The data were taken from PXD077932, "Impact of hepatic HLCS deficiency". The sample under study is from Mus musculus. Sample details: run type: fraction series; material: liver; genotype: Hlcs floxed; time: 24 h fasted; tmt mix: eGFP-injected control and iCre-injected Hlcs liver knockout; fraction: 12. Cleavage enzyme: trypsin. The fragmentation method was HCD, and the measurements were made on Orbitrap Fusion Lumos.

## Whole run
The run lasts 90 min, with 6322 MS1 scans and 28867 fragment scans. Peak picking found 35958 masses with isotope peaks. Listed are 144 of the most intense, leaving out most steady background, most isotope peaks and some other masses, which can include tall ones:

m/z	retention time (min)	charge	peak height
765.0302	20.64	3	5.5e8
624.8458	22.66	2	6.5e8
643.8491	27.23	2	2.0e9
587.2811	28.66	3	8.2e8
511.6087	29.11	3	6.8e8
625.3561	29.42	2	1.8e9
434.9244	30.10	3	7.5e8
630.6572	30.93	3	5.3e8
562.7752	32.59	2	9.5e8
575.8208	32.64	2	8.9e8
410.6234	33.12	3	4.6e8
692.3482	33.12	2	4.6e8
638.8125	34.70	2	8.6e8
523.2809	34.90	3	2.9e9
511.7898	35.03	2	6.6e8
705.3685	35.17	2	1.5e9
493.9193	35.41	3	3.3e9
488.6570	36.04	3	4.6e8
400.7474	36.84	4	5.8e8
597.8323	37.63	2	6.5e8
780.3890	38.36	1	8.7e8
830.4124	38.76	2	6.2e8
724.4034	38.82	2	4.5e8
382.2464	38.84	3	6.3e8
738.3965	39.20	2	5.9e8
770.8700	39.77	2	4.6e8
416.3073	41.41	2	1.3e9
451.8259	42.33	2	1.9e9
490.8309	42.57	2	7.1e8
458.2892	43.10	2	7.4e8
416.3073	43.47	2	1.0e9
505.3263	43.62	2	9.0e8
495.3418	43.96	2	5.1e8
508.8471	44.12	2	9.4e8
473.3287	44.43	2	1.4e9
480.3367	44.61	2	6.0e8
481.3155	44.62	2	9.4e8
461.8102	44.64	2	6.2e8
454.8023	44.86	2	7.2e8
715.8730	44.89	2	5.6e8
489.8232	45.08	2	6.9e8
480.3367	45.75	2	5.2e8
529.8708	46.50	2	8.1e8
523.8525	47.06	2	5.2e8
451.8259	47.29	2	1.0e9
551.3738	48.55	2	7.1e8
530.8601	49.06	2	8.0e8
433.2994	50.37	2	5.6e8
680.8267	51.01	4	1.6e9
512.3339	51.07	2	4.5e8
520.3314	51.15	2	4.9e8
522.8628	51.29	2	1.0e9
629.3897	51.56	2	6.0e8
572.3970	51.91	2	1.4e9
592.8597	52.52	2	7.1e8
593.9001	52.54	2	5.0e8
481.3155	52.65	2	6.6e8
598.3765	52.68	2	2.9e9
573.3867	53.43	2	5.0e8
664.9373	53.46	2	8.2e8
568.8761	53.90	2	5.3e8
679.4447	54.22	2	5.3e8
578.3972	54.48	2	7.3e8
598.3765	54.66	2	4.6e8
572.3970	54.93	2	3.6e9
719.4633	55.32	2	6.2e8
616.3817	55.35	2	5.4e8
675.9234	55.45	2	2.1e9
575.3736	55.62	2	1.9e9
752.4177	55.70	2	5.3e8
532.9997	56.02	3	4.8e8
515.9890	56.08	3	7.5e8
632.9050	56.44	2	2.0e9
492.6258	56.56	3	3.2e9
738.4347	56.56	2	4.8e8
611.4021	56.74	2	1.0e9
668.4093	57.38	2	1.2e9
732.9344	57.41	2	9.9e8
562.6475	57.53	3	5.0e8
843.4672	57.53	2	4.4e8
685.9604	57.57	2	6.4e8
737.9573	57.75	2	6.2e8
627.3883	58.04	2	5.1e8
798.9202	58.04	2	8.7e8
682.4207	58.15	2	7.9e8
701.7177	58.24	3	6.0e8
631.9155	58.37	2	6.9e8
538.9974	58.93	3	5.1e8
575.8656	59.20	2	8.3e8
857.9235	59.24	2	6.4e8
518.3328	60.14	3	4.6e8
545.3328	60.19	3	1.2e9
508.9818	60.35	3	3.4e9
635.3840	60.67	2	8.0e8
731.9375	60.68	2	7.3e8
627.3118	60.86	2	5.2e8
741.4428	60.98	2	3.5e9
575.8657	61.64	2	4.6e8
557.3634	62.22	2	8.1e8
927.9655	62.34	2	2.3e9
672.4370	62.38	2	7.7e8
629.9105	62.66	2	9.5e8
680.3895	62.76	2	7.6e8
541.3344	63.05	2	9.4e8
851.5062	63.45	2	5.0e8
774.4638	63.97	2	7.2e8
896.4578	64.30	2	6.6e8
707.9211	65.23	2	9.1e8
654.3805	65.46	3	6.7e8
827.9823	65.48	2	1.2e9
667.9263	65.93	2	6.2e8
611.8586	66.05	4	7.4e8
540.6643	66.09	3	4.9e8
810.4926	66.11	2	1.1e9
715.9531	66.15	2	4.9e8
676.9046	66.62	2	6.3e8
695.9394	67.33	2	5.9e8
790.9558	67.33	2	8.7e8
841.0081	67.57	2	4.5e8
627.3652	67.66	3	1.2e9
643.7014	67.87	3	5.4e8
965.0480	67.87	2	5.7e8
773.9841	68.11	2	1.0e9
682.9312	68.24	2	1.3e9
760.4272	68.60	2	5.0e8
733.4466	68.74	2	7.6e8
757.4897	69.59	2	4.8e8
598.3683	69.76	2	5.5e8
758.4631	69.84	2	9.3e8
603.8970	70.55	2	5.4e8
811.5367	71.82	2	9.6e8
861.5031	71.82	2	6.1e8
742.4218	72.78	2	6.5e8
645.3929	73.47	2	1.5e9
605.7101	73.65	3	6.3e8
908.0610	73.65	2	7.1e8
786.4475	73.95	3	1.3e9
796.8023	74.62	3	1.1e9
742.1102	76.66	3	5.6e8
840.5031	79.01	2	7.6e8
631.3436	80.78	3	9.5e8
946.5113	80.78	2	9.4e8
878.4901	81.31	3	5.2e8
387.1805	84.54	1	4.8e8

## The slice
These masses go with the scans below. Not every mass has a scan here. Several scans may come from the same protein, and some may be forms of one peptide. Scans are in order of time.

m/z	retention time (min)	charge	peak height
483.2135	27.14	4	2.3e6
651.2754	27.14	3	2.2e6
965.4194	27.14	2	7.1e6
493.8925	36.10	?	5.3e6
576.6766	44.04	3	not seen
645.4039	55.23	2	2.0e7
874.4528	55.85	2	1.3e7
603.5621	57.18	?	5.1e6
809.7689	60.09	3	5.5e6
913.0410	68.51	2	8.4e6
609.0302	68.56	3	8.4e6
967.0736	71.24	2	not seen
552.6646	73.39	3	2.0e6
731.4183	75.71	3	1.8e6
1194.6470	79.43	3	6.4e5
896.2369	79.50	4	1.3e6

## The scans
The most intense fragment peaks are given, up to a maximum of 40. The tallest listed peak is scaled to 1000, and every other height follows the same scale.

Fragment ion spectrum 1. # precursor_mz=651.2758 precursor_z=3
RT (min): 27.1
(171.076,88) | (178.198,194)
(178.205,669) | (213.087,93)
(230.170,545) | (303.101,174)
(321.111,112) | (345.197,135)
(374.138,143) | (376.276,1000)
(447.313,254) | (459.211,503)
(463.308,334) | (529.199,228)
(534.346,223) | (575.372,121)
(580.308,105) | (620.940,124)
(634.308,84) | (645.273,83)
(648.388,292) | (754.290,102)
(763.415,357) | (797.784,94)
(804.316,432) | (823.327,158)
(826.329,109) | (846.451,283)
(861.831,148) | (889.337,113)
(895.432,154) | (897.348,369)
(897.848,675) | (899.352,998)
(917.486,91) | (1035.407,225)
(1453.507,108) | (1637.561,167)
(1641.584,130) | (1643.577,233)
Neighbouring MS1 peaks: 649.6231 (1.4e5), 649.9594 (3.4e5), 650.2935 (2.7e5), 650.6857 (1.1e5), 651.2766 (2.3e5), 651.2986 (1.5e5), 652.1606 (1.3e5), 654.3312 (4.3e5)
Identified fragments: 376.276 = y_1 +K(+229.16), 447.313 = y_2 +A, 575.372 = y_3 +Q, 895.432 = y_5 +C(+57.02)C(+57.02), 804.316 = y_11 2+, 345.197 = b_1 +(+229.16)-D, 823.327 = b_5, 645.273 = precursor-H2O 3+, 230.170 = tag ion
Ranking:
  (+229.16)-DC(+57.02)SC(+57.02)APDC(+57.02)C(+57.02)QAK(+229.16) with a sodium ion in place of a proton (+21.982 Da) (unlocalised) - fairly confident

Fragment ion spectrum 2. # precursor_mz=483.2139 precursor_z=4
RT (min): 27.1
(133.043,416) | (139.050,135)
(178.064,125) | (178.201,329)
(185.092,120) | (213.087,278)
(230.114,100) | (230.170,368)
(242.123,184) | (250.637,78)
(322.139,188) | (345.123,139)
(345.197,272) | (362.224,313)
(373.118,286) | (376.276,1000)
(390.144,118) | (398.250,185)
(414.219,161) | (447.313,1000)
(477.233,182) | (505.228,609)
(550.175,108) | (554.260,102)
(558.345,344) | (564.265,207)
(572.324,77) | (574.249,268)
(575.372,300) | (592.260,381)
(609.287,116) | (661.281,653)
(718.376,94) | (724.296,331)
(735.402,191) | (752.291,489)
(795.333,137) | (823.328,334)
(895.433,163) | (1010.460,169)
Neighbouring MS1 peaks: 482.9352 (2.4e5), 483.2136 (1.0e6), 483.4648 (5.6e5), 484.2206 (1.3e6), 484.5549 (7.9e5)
Compared with scan 1, the neutral mass is about 21.98 Da lighter. The peaks in common include that scan's b_1, b_5, y_1, y_2, y_3 and y_5.
Identified fragments: 376.276 = y_1 +K(+229.16), 447.313 = y_2 +A, 575.372 = y_3 +Q, 735.402 = y_4 +C(+57.02), 895.433 = y_5 +C(+57.02), 1010.460 = y_6 +D, 554.260 = y_7 2+ +P, 345.197 = b_1 +(+229.16)-D, 505.228 = b_2 +C(+57.02), 592.260 = b_3 +S, 752.291 = b_4 +C(+57.02), 823.328 = b_5 +A, 558.345 = y_3-NH3, 718.376 = y_4-NH3, 661.281 = y_9-NH3 2+, 574.249 = b_3-H2O, 477.233 = a_2, 564.265 = a_3, 724.296 = a_4, 795.333 = a_5, 185.092 = internal-PD-CO, 213.087 = internal-PD, 373.118 = internal-PDC(+57.02), 133.043 = imm C(cam), 230.170 = tag ion
Ranking:
  (+229.16)-DC(+57.02)SC(+57.02)APDC(+57.02)C(+57.02)QAK(+229.16) - confident

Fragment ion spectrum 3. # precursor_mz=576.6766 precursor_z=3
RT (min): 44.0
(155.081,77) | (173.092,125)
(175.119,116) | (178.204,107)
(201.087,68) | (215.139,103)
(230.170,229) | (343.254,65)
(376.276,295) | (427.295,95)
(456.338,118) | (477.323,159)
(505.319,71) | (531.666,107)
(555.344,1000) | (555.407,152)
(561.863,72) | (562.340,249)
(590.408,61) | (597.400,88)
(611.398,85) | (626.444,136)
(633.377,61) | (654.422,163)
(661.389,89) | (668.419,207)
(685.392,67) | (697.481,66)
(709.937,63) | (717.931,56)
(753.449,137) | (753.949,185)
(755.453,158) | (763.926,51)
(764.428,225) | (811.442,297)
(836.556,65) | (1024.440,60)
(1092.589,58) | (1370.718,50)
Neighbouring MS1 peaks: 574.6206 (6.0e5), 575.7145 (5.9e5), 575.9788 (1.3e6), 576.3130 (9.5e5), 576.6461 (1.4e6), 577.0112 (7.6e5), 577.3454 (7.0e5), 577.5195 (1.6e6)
Identified fragments: 175.119 = y_1 +R, 343.254 = b_1 +(+229.16)-L, 456.338 = b_2 +L, 555.407 = b_3 +V, 626.444 = b_4 +A, 697.481 = b_5 +A, 427.295 = b_6 2+ +R, 561.863 = b_9 2+ +PTA, 611.398 = b_10 2+ +V, 668.419 = b_11 2+ +N, 811.442 = y_8-CH4SO, 836.556 = b_6-NH3, 555.344 = precursor-CH4SO 3+, 230.170 = tag ion
Ranking:
  (+229.16)-LLVAARPTAVNM(+15.99)AR - confident

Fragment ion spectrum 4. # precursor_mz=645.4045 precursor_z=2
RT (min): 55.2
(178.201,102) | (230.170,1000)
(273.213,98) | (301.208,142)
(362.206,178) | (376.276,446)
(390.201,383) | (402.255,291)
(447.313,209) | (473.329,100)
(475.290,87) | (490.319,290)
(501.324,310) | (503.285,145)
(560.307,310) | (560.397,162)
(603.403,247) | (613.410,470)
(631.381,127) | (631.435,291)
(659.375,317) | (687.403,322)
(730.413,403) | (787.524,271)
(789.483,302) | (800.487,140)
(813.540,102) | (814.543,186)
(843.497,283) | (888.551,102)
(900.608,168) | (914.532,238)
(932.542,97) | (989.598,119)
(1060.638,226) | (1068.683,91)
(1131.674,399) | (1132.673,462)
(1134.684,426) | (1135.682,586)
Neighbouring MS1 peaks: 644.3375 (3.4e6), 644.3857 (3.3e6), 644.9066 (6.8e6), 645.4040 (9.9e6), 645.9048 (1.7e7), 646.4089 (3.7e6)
Identified fragments: 376.276 = y_1 +K(+229.16), 447.313 = y_2 +A, 560.397 = y_3 +L, 631.435 = y_4 +A, 787.524 = y_6 +GV, 900.608 = y_7 +L, 390.201 = b_1 +(+229.16)-C(+57.02), 503.285 = b_2 +L, 560.307 = b_3 +G, 659.375 = b_4 +V, 730.413 = b_5 +A, 843.497 = b_6 +L, 914.532 = b_7 +A, 362.206 = a_1, 475.290 = a_2, 631.381 = a_4, 230.170 = tag ion
Ranking:
  (+229.16)-C(+57.02)LGVALAK(+229.16) - confident

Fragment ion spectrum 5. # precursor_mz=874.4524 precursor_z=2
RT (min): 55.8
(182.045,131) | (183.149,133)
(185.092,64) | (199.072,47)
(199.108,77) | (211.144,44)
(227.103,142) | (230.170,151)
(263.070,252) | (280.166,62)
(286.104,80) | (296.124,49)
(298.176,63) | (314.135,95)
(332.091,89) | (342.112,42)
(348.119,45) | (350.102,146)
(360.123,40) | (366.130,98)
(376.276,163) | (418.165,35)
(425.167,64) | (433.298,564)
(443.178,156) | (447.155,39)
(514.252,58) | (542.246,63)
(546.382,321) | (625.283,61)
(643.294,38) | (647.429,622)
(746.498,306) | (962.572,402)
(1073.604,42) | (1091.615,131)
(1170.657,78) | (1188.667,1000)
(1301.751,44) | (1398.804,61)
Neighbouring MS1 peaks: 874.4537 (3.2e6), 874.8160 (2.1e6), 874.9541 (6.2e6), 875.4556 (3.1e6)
Identified fragments: 376.276 = y_1 +K(+229.16), 433.298 = y_2 +G, 546.382 = y_3 +L, 647.429 = y_4 +T, 746.498 = y_5 +V, 962.572 = y_7 +SE, 1091.615 = y_8 +E, 1188.667 = y_9 +P, 1301.751 = y_10 +L, 1398.804 = y_11 +P, 263.070 = b_2 +DM(+15.99), 350.102 = b_3 +S, 447.155 = b_4 +P, 1073.604 = y_8-H2O, 1170.657 = y_9-H2O, 199.072 = b_2-CH4SO, 286.104 = b_3-CH4SO, 332.091 = b_3-H2O, 183.149 = internal-PL-CO, 185.092 = internal-SP, 199.108 = internal-PE-CO, 211.144 = internal-PL, 227.103 = internal-PE, 280.166 = internal-SPL-H2O, 296.124 = internal-PES-H2O, 298.176 = internal-SPL, 314.135 = internal-PES, 443.178 = internal-PESE, 542.246 = internal-PESEV, 643.294 = internal-PESEVT, 230.170 = tag ion
Ranking:
  DM(+15.99)SPLPESEVTLGK(+229.16) - confident

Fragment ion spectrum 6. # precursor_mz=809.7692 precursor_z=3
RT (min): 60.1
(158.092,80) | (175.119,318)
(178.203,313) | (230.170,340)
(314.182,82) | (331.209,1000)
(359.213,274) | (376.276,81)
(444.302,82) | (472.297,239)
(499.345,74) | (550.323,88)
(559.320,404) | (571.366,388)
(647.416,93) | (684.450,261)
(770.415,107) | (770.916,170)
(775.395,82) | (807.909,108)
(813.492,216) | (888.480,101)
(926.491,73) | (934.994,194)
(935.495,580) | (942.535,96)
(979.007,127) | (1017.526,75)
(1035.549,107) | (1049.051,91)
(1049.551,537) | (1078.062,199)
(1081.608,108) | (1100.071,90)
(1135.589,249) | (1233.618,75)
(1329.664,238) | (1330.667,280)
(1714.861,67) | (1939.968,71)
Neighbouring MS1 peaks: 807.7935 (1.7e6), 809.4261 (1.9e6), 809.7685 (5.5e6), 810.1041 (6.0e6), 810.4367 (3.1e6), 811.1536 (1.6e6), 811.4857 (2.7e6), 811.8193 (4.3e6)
Identified fragments: 175.119 = y_1 +R, 331.209 = y_3 +GV, 559.320 = y_5 +LN(+0.98), 775.395 = y_7 +TD, 888.480 = y_8 +L, 1017.526 = y_9 +E, 1329.664 = y_12 +PSQ, 807.909 = y_14 2+ +ER, 359.213 = b_1 +(+229.16)-E, 472.297 = b_2 +I, 571.366 = b_3 +V, 684.450 = b_4 +I, 813.492 = b_5 +E, 942.535 = b_6 +E, 770.415 = b_11 2+, 934.994 = b_14 2+ +LTD, 1049.051 = b_16 2+ +LN(+0.98), 158.092 = y_1-NH3, 314.182 = y_3-NH3, 1081.608 = b_7-NH3, 444.302 = a_2, 230.170 = tag ion, 770.916 = b_11 2+ isotope, 1330.667 = y_12 isotope
Ranking:
  (+229.16)-EIVIEERPSQELTDLN(+0.98)GVR - confident

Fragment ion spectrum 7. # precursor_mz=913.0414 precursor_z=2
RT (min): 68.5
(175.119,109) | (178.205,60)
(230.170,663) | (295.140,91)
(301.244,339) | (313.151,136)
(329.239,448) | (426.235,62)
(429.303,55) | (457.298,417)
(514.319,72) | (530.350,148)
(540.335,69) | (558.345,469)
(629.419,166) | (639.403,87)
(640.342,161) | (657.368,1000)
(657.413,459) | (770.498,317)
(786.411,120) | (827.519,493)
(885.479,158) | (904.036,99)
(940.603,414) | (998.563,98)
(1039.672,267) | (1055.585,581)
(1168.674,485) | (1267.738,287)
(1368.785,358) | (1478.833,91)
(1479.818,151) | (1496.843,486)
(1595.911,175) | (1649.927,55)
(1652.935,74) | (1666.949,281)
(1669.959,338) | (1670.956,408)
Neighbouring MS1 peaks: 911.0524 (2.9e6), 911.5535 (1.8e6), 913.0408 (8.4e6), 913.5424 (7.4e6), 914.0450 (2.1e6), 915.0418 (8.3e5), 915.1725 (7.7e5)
Identified fragments: 175.119 = y_1 +R, 657.368 = y_6, 786.411 = y_7 +E, 885.479 = y_8 +V, 998.563 = y_9 +L, 1055.585 = y_10 +G, 1168.674 = y_11 +L, 1267.738 = y_12 +V, 1368.785 = y_13 +T, 1496.843 = y_14 +Q, 329.239 = b_1 +(+229.16)-V, 457.298 = b_2 +Q, 558.345 = b_3 +T, 657.413 = b_4 +V, 770.498 = b_5 +L, 827.519 = b_6 +G, 940.603 = b_7 +L, 1039.672 = b_8 +V, 640.342 = y_6-NH3, 1478.833 = y_14-H2O, 1479.818 = y_14-NH3, 540.335 = b_3-H2O, 639.403 = b_4-H2O, 301.244 = a_1, 429.303 = a_2, 530.350 = a_3, 629.419 = a_4, 904.036 = precursor-H2O 2+, 295.140 = internal-PSQ-H2O, 313.151 = internal-PSQ, 426.235 = internal-PSQL, 230.170 = tag ion
Ranking:
  (+229.16)-VQTVLGLVEPSQLGR - confident

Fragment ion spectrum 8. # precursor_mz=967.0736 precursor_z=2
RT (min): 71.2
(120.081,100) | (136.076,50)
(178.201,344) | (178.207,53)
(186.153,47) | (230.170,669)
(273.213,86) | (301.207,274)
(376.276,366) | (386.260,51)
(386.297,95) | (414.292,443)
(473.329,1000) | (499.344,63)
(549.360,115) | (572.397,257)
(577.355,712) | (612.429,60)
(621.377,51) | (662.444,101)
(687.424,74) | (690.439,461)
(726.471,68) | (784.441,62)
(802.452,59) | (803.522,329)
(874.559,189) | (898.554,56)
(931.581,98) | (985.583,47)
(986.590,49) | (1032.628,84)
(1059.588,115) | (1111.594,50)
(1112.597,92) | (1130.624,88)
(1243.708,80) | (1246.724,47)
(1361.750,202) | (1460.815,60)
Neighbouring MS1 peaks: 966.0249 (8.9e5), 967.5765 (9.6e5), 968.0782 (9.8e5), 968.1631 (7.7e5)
Identified fragments: 376.276 = y_1 +K(+229.16), 473.329 = y_2 +P, 572.397 = y_3 +V, 687.424 = y_4 +D, 802.452 = y_5 +D, 1059.588 = y_8 +GTV, 1130.624 = y_9 +A, 1243.708 = y_10 +L, 301.207 = b_1 +(+229.16)-A, 414.292 = b_2 +L, 577.355 = b_3 +Y, 690.439 = b_4 +I, 803.522 = b_5 +L, 874.559 = b_6 +A, 931.581 = b_7 +G, 1032.628 = b_8 +T, 1246.724 = b_10 +VD, 1361.750 = b_11 +D, 1460.815 = b_12 +V, 784.441 = y_5-H2O, 273.213 = a_1, 386.297 = a_2, 549.360 = a_3, 662.444 = a_4, 136.076 = imm Y, 230.170 = tag ion
Ranking:
  (+229.16)-ALYILAGTVDDVPK(+229.16) - confident

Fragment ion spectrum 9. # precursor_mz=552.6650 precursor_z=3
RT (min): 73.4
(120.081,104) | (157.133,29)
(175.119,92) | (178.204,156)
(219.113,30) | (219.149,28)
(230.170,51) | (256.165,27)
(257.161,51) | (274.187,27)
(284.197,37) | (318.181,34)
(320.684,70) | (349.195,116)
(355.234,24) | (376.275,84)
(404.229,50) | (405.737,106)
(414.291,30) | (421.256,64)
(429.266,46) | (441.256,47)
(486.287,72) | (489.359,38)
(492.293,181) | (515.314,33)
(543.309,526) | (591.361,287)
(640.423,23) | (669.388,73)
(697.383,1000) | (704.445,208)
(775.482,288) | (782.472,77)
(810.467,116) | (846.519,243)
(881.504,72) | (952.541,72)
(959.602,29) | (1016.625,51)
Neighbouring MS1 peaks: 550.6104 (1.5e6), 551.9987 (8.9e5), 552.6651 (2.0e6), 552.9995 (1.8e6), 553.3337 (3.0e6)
Identified fragments: 175.119 = y_1 +R, 274.187 = y_2 +V, 421.256 = y_3 +F, 492.293 = y_4 +A, 591.361 = y_5 +V, 704.445 = y_6 +L, 775.482 = y_7 +A, 846.519 = y_8 +A, 959.602 = y_9 +L, 1016.625 = y_10 +G, 429.266 = b_3 +(+229.16)-AGA, 486.287 = b_4 +G, 543.309 = b_5 +G, 697.383 = b_7 +PG, 810.467 = b_8 +L, 881.504 = b_9 +A, 952.541 = b_10 +A, 257.161 = y_2-NH3, 404.229 = y_3-NH3, 515.314 = a_5, 669.388 = a_7, 782.472 = a_8, 219.113 = internal-AF, 256.165 = internal-LAA, 284.197 = internal-ALV, 318.181 = internal-VAF, 355.234 = internal-AALV, 120.081 = imm F, 230.170 = tag ion
Ranking:
  (+229.16)-AGAGGPGLAALVAFVR - confident

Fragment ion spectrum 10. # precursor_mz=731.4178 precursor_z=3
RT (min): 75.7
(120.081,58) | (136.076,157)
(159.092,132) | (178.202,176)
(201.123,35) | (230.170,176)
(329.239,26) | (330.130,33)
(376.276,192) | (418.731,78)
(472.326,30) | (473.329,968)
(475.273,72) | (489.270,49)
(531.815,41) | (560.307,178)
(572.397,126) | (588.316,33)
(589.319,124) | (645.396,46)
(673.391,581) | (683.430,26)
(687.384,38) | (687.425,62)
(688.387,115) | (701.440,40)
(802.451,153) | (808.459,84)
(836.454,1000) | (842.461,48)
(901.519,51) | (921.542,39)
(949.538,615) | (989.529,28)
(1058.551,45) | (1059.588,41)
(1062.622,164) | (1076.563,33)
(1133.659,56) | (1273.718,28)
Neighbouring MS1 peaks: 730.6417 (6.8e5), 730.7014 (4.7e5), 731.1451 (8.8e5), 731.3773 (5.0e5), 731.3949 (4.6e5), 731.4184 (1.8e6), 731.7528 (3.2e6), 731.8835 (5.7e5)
Relative to scan 8, the neutral mass is about 259.10 Da heavier. Shared peaks include scan 8's y_1, y_2, y_3, y_4, y_5 and y_8. Shifted by that mass: scan 8's b_1 to 560.307 (b_3 here), b_2 to 673.391 (b_4 here), b_3 to 836.454 (b_5 here), b_4 to 949.538 (b_6 here), b_5 to 1062.622 (b_7 here).
Identified fragments: 376.276 = y_1 +K(+229.16), 473.329 = y_2 +P, 572.397 = y_3 +V, 687.425 = y_4 +D, 802.451 = y_5 +D, 901.519 = y_6 +V, 1059.588 = y_8 +GT, 329.239 = b_1 +(+229.16)-V, 489.270 = b_2 +C(+57.02), 560.307 = b_3 +A, 673.391 = b_4 +L, 836.454 = b_5 +Y, 949.538 = b_6 +I, 1062.622 = b_7 +L, 1133.659 = b_8 +A, 808.459 = y_13-NH3 2+, 1273.718 = b_10-H2O, 645.396 = a_4, 921.542 = a_6, 201.123 = internal-TV, 330.130 = internal-VDD, 136.076 = imm Y, 230.170 = tag ion
Ranking:
  (+229.16)-VC(+57.02)ALYILAGTVDDVPK(+229.16) - confident

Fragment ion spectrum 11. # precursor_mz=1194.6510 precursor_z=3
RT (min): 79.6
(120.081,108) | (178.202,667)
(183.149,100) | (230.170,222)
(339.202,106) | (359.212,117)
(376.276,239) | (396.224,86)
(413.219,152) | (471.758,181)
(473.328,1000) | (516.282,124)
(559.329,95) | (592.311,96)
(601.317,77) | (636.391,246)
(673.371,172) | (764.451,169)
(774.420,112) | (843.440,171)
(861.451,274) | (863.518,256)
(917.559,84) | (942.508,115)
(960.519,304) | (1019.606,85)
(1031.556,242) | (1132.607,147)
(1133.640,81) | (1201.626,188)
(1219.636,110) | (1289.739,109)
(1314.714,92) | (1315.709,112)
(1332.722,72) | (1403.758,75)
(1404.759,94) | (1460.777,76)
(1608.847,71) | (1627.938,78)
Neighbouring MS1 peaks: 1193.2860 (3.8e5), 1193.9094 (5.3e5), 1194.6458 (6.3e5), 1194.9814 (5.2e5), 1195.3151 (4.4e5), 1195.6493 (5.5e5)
Identified fragments: 376.276 = y_1 +K(+229.16), 473.328 = y_2 +P, 636.391 = y_3 +Y, 764.451 = y_4 +Q, 863.518 = y_5 +V, 1019.606 = y_7 +GV, 1289.739 = y_10 +GVN, 1627.938 = y_13 +PIQ, 1404.759 = y_25 2+, 559.329 = b_3 +(+229.16)-DTL, 673.371 = b_4 +N, 774.420 = b_5 +T, 861.451 = b_6 +S, 960.519 = b_7 +V, 1031.556 = b_8 +A, 1132.607 = b_9 +T, 1219.636 = b_10 +S, 1332.722 = b_11 +I, 1403.758 = b_12 +A, 1460.777 = b_13 +G, 843.440 = b_6-H2O, 942.508 = b_7-H2O, 1201.626 = b_10-H2O, 1314.714 = b_11-H2O, 339.202 = internal-PIQ, 396.224 = internal-PIQG, 120.081 = imm F, 230.170 = tag ion, 1315.709 = b_11-H2O isotope
Ranking:
  (+229.16)-DTLNTSVATSIAGFFAEPIQGVNGVVQYPK(+229.16) - confident

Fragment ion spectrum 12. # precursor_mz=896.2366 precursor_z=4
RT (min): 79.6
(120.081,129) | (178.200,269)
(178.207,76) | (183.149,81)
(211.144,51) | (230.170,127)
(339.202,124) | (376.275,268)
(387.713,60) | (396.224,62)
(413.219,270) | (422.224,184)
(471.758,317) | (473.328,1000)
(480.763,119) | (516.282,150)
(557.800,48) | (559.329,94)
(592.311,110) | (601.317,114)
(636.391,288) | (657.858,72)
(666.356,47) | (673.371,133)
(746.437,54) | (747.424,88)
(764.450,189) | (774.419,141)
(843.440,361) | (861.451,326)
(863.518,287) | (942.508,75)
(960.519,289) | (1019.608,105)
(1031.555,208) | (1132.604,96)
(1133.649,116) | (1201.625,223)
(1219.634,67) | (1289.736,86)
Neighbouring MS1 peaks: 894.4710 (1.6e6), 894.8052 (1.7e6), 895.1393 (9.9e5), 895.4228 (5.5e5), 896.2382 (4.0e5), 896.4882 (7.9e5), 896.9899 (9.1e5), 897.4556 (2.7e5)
Same neutral mass as scan 11, at another charge and at about the same time. The peaks in common include scan 11's b_10, y_1, y_2, y_3, y_4, y_5, y_7 and y_10.
Identified fragments: 376.275 = y_1 +K(+229.16), 473.328 = y_2 +P, 636.391 = y_3 +Y, 764.450 = y_4 +Q, 863.518 = y_5 +V, 1019.608 = y_7 +GV, 1133.649 = y_8 +N, 1289.736 = y_10 +GV, 559.329 = b_3 +(+229.16)-DTL, 673.371 = b_4 +N, 774.419 = b_5 +T, 861.451 = b_6 +S, 960.519 = b_7 +V, 1031.555 = b_8 +A, 1132.604 = b_9 +T, 1219.634 = b_10 +S, 746.437 = y_4-H2O, 747.424 = y_4-NH3, 843.440 = b_6-H2O, 942.508 = b_7-H2O, 1201.625 = b_10-H2O, 183.149 = internal-PI-CO, 211.144 = internal-PI, 339.202 = internal-PIQ, 396.224 = internal-PIQG, 120.081 = imm F, 230.170 = tag ion
Ranking:
  (+229.16)-DTLNTSVATSIAGFFAEPIQGVNGVVQYPK(+229.16) - confident

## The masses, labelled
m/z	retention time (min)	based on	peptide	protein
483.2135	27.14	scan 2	(+229.16)-DC(+57.02)SC(+57.02)APDC(+57.02)C(+57.02)QAK(+229.16)	Agxt2
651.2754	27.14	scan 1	(+229.16)-DC(+57.02)SC(+57.02)APDC(+57.02)C(+57.02)QAK(+229.16) and a sodium ion in place of a proton (+21.982 Da), position not fixed by the fragments	Agxt2
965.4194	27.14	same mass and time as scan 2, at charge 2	(+229.16)-DC(+57.02)SC(+57.02)APDC(+57.02)C(+57.02)QAK(+229.16)	Agxt2
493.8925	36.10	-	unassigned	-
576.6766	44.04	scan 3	(+229.16)-LLVAARPTAVNM(+15.99)AR	Mri1
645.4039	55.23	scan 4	(+229.16)-C(+57.02)LGVALAK(+229.16)	Echdc2
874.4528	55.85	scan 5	DM(+15.99)SPLPESEVTLGK(+229.16)	Map4
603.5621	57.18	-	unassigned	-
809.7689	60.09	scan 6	(+229.16)-EIVIEERPSQELTDLN(+0.98)GVR	Mri1
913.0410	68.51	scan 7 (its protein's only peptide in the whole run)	(+229.16)-VQTVLGLVEPSQLGR	Pter (rests on one peptide)
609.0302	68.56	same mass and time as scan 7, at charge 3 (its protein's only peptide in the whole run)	(+229.16)-VQTVLGLVEPSQLGR	Pter (rests on one peptide)
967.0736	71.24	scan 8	(+229.16)-ALYILAGTVDDVPK(+229.16)	Mlec
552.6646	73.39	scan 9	(+229.16)-AGAGGPGLAALVAFVR	Mri1
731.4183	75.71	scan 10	(+229.16)-VC(+57.02)ALYILAGTVDDVPK(+229.16)	Mlec
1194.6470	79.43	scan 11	(+229.16)-DTLNTSVATSIAGFFAEPIQGVNGVVQYPK(+229.16)	Agxt2
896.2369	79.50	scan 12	(+229.16)-DTLNTSVATSIAGFFAEPIQGVNGVVQYPK(+229.16)	Agxt2

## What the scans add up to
- Scans 1, 2, 11 and 12: 2 peptides of Alanine--glyoxylate aminotransferase 2, mitochondrial (Agxt2, Q3UEG6). These scans cover residues 250-261 and 270-299 of its 513 residues.
- Scans 3, 6 and 9: 3 peptides of Methylthioribose-1-phosphate isomerase (Mri1, Q9CQT1). These scans cover residues 65-80, 85-98 and 294-312 of its 369 residues.
- Scans 8 and 10: 2 peptides of Malectin (Mlec, Q6ZQI3). These scans cover residues 204-219 of its 291 residues.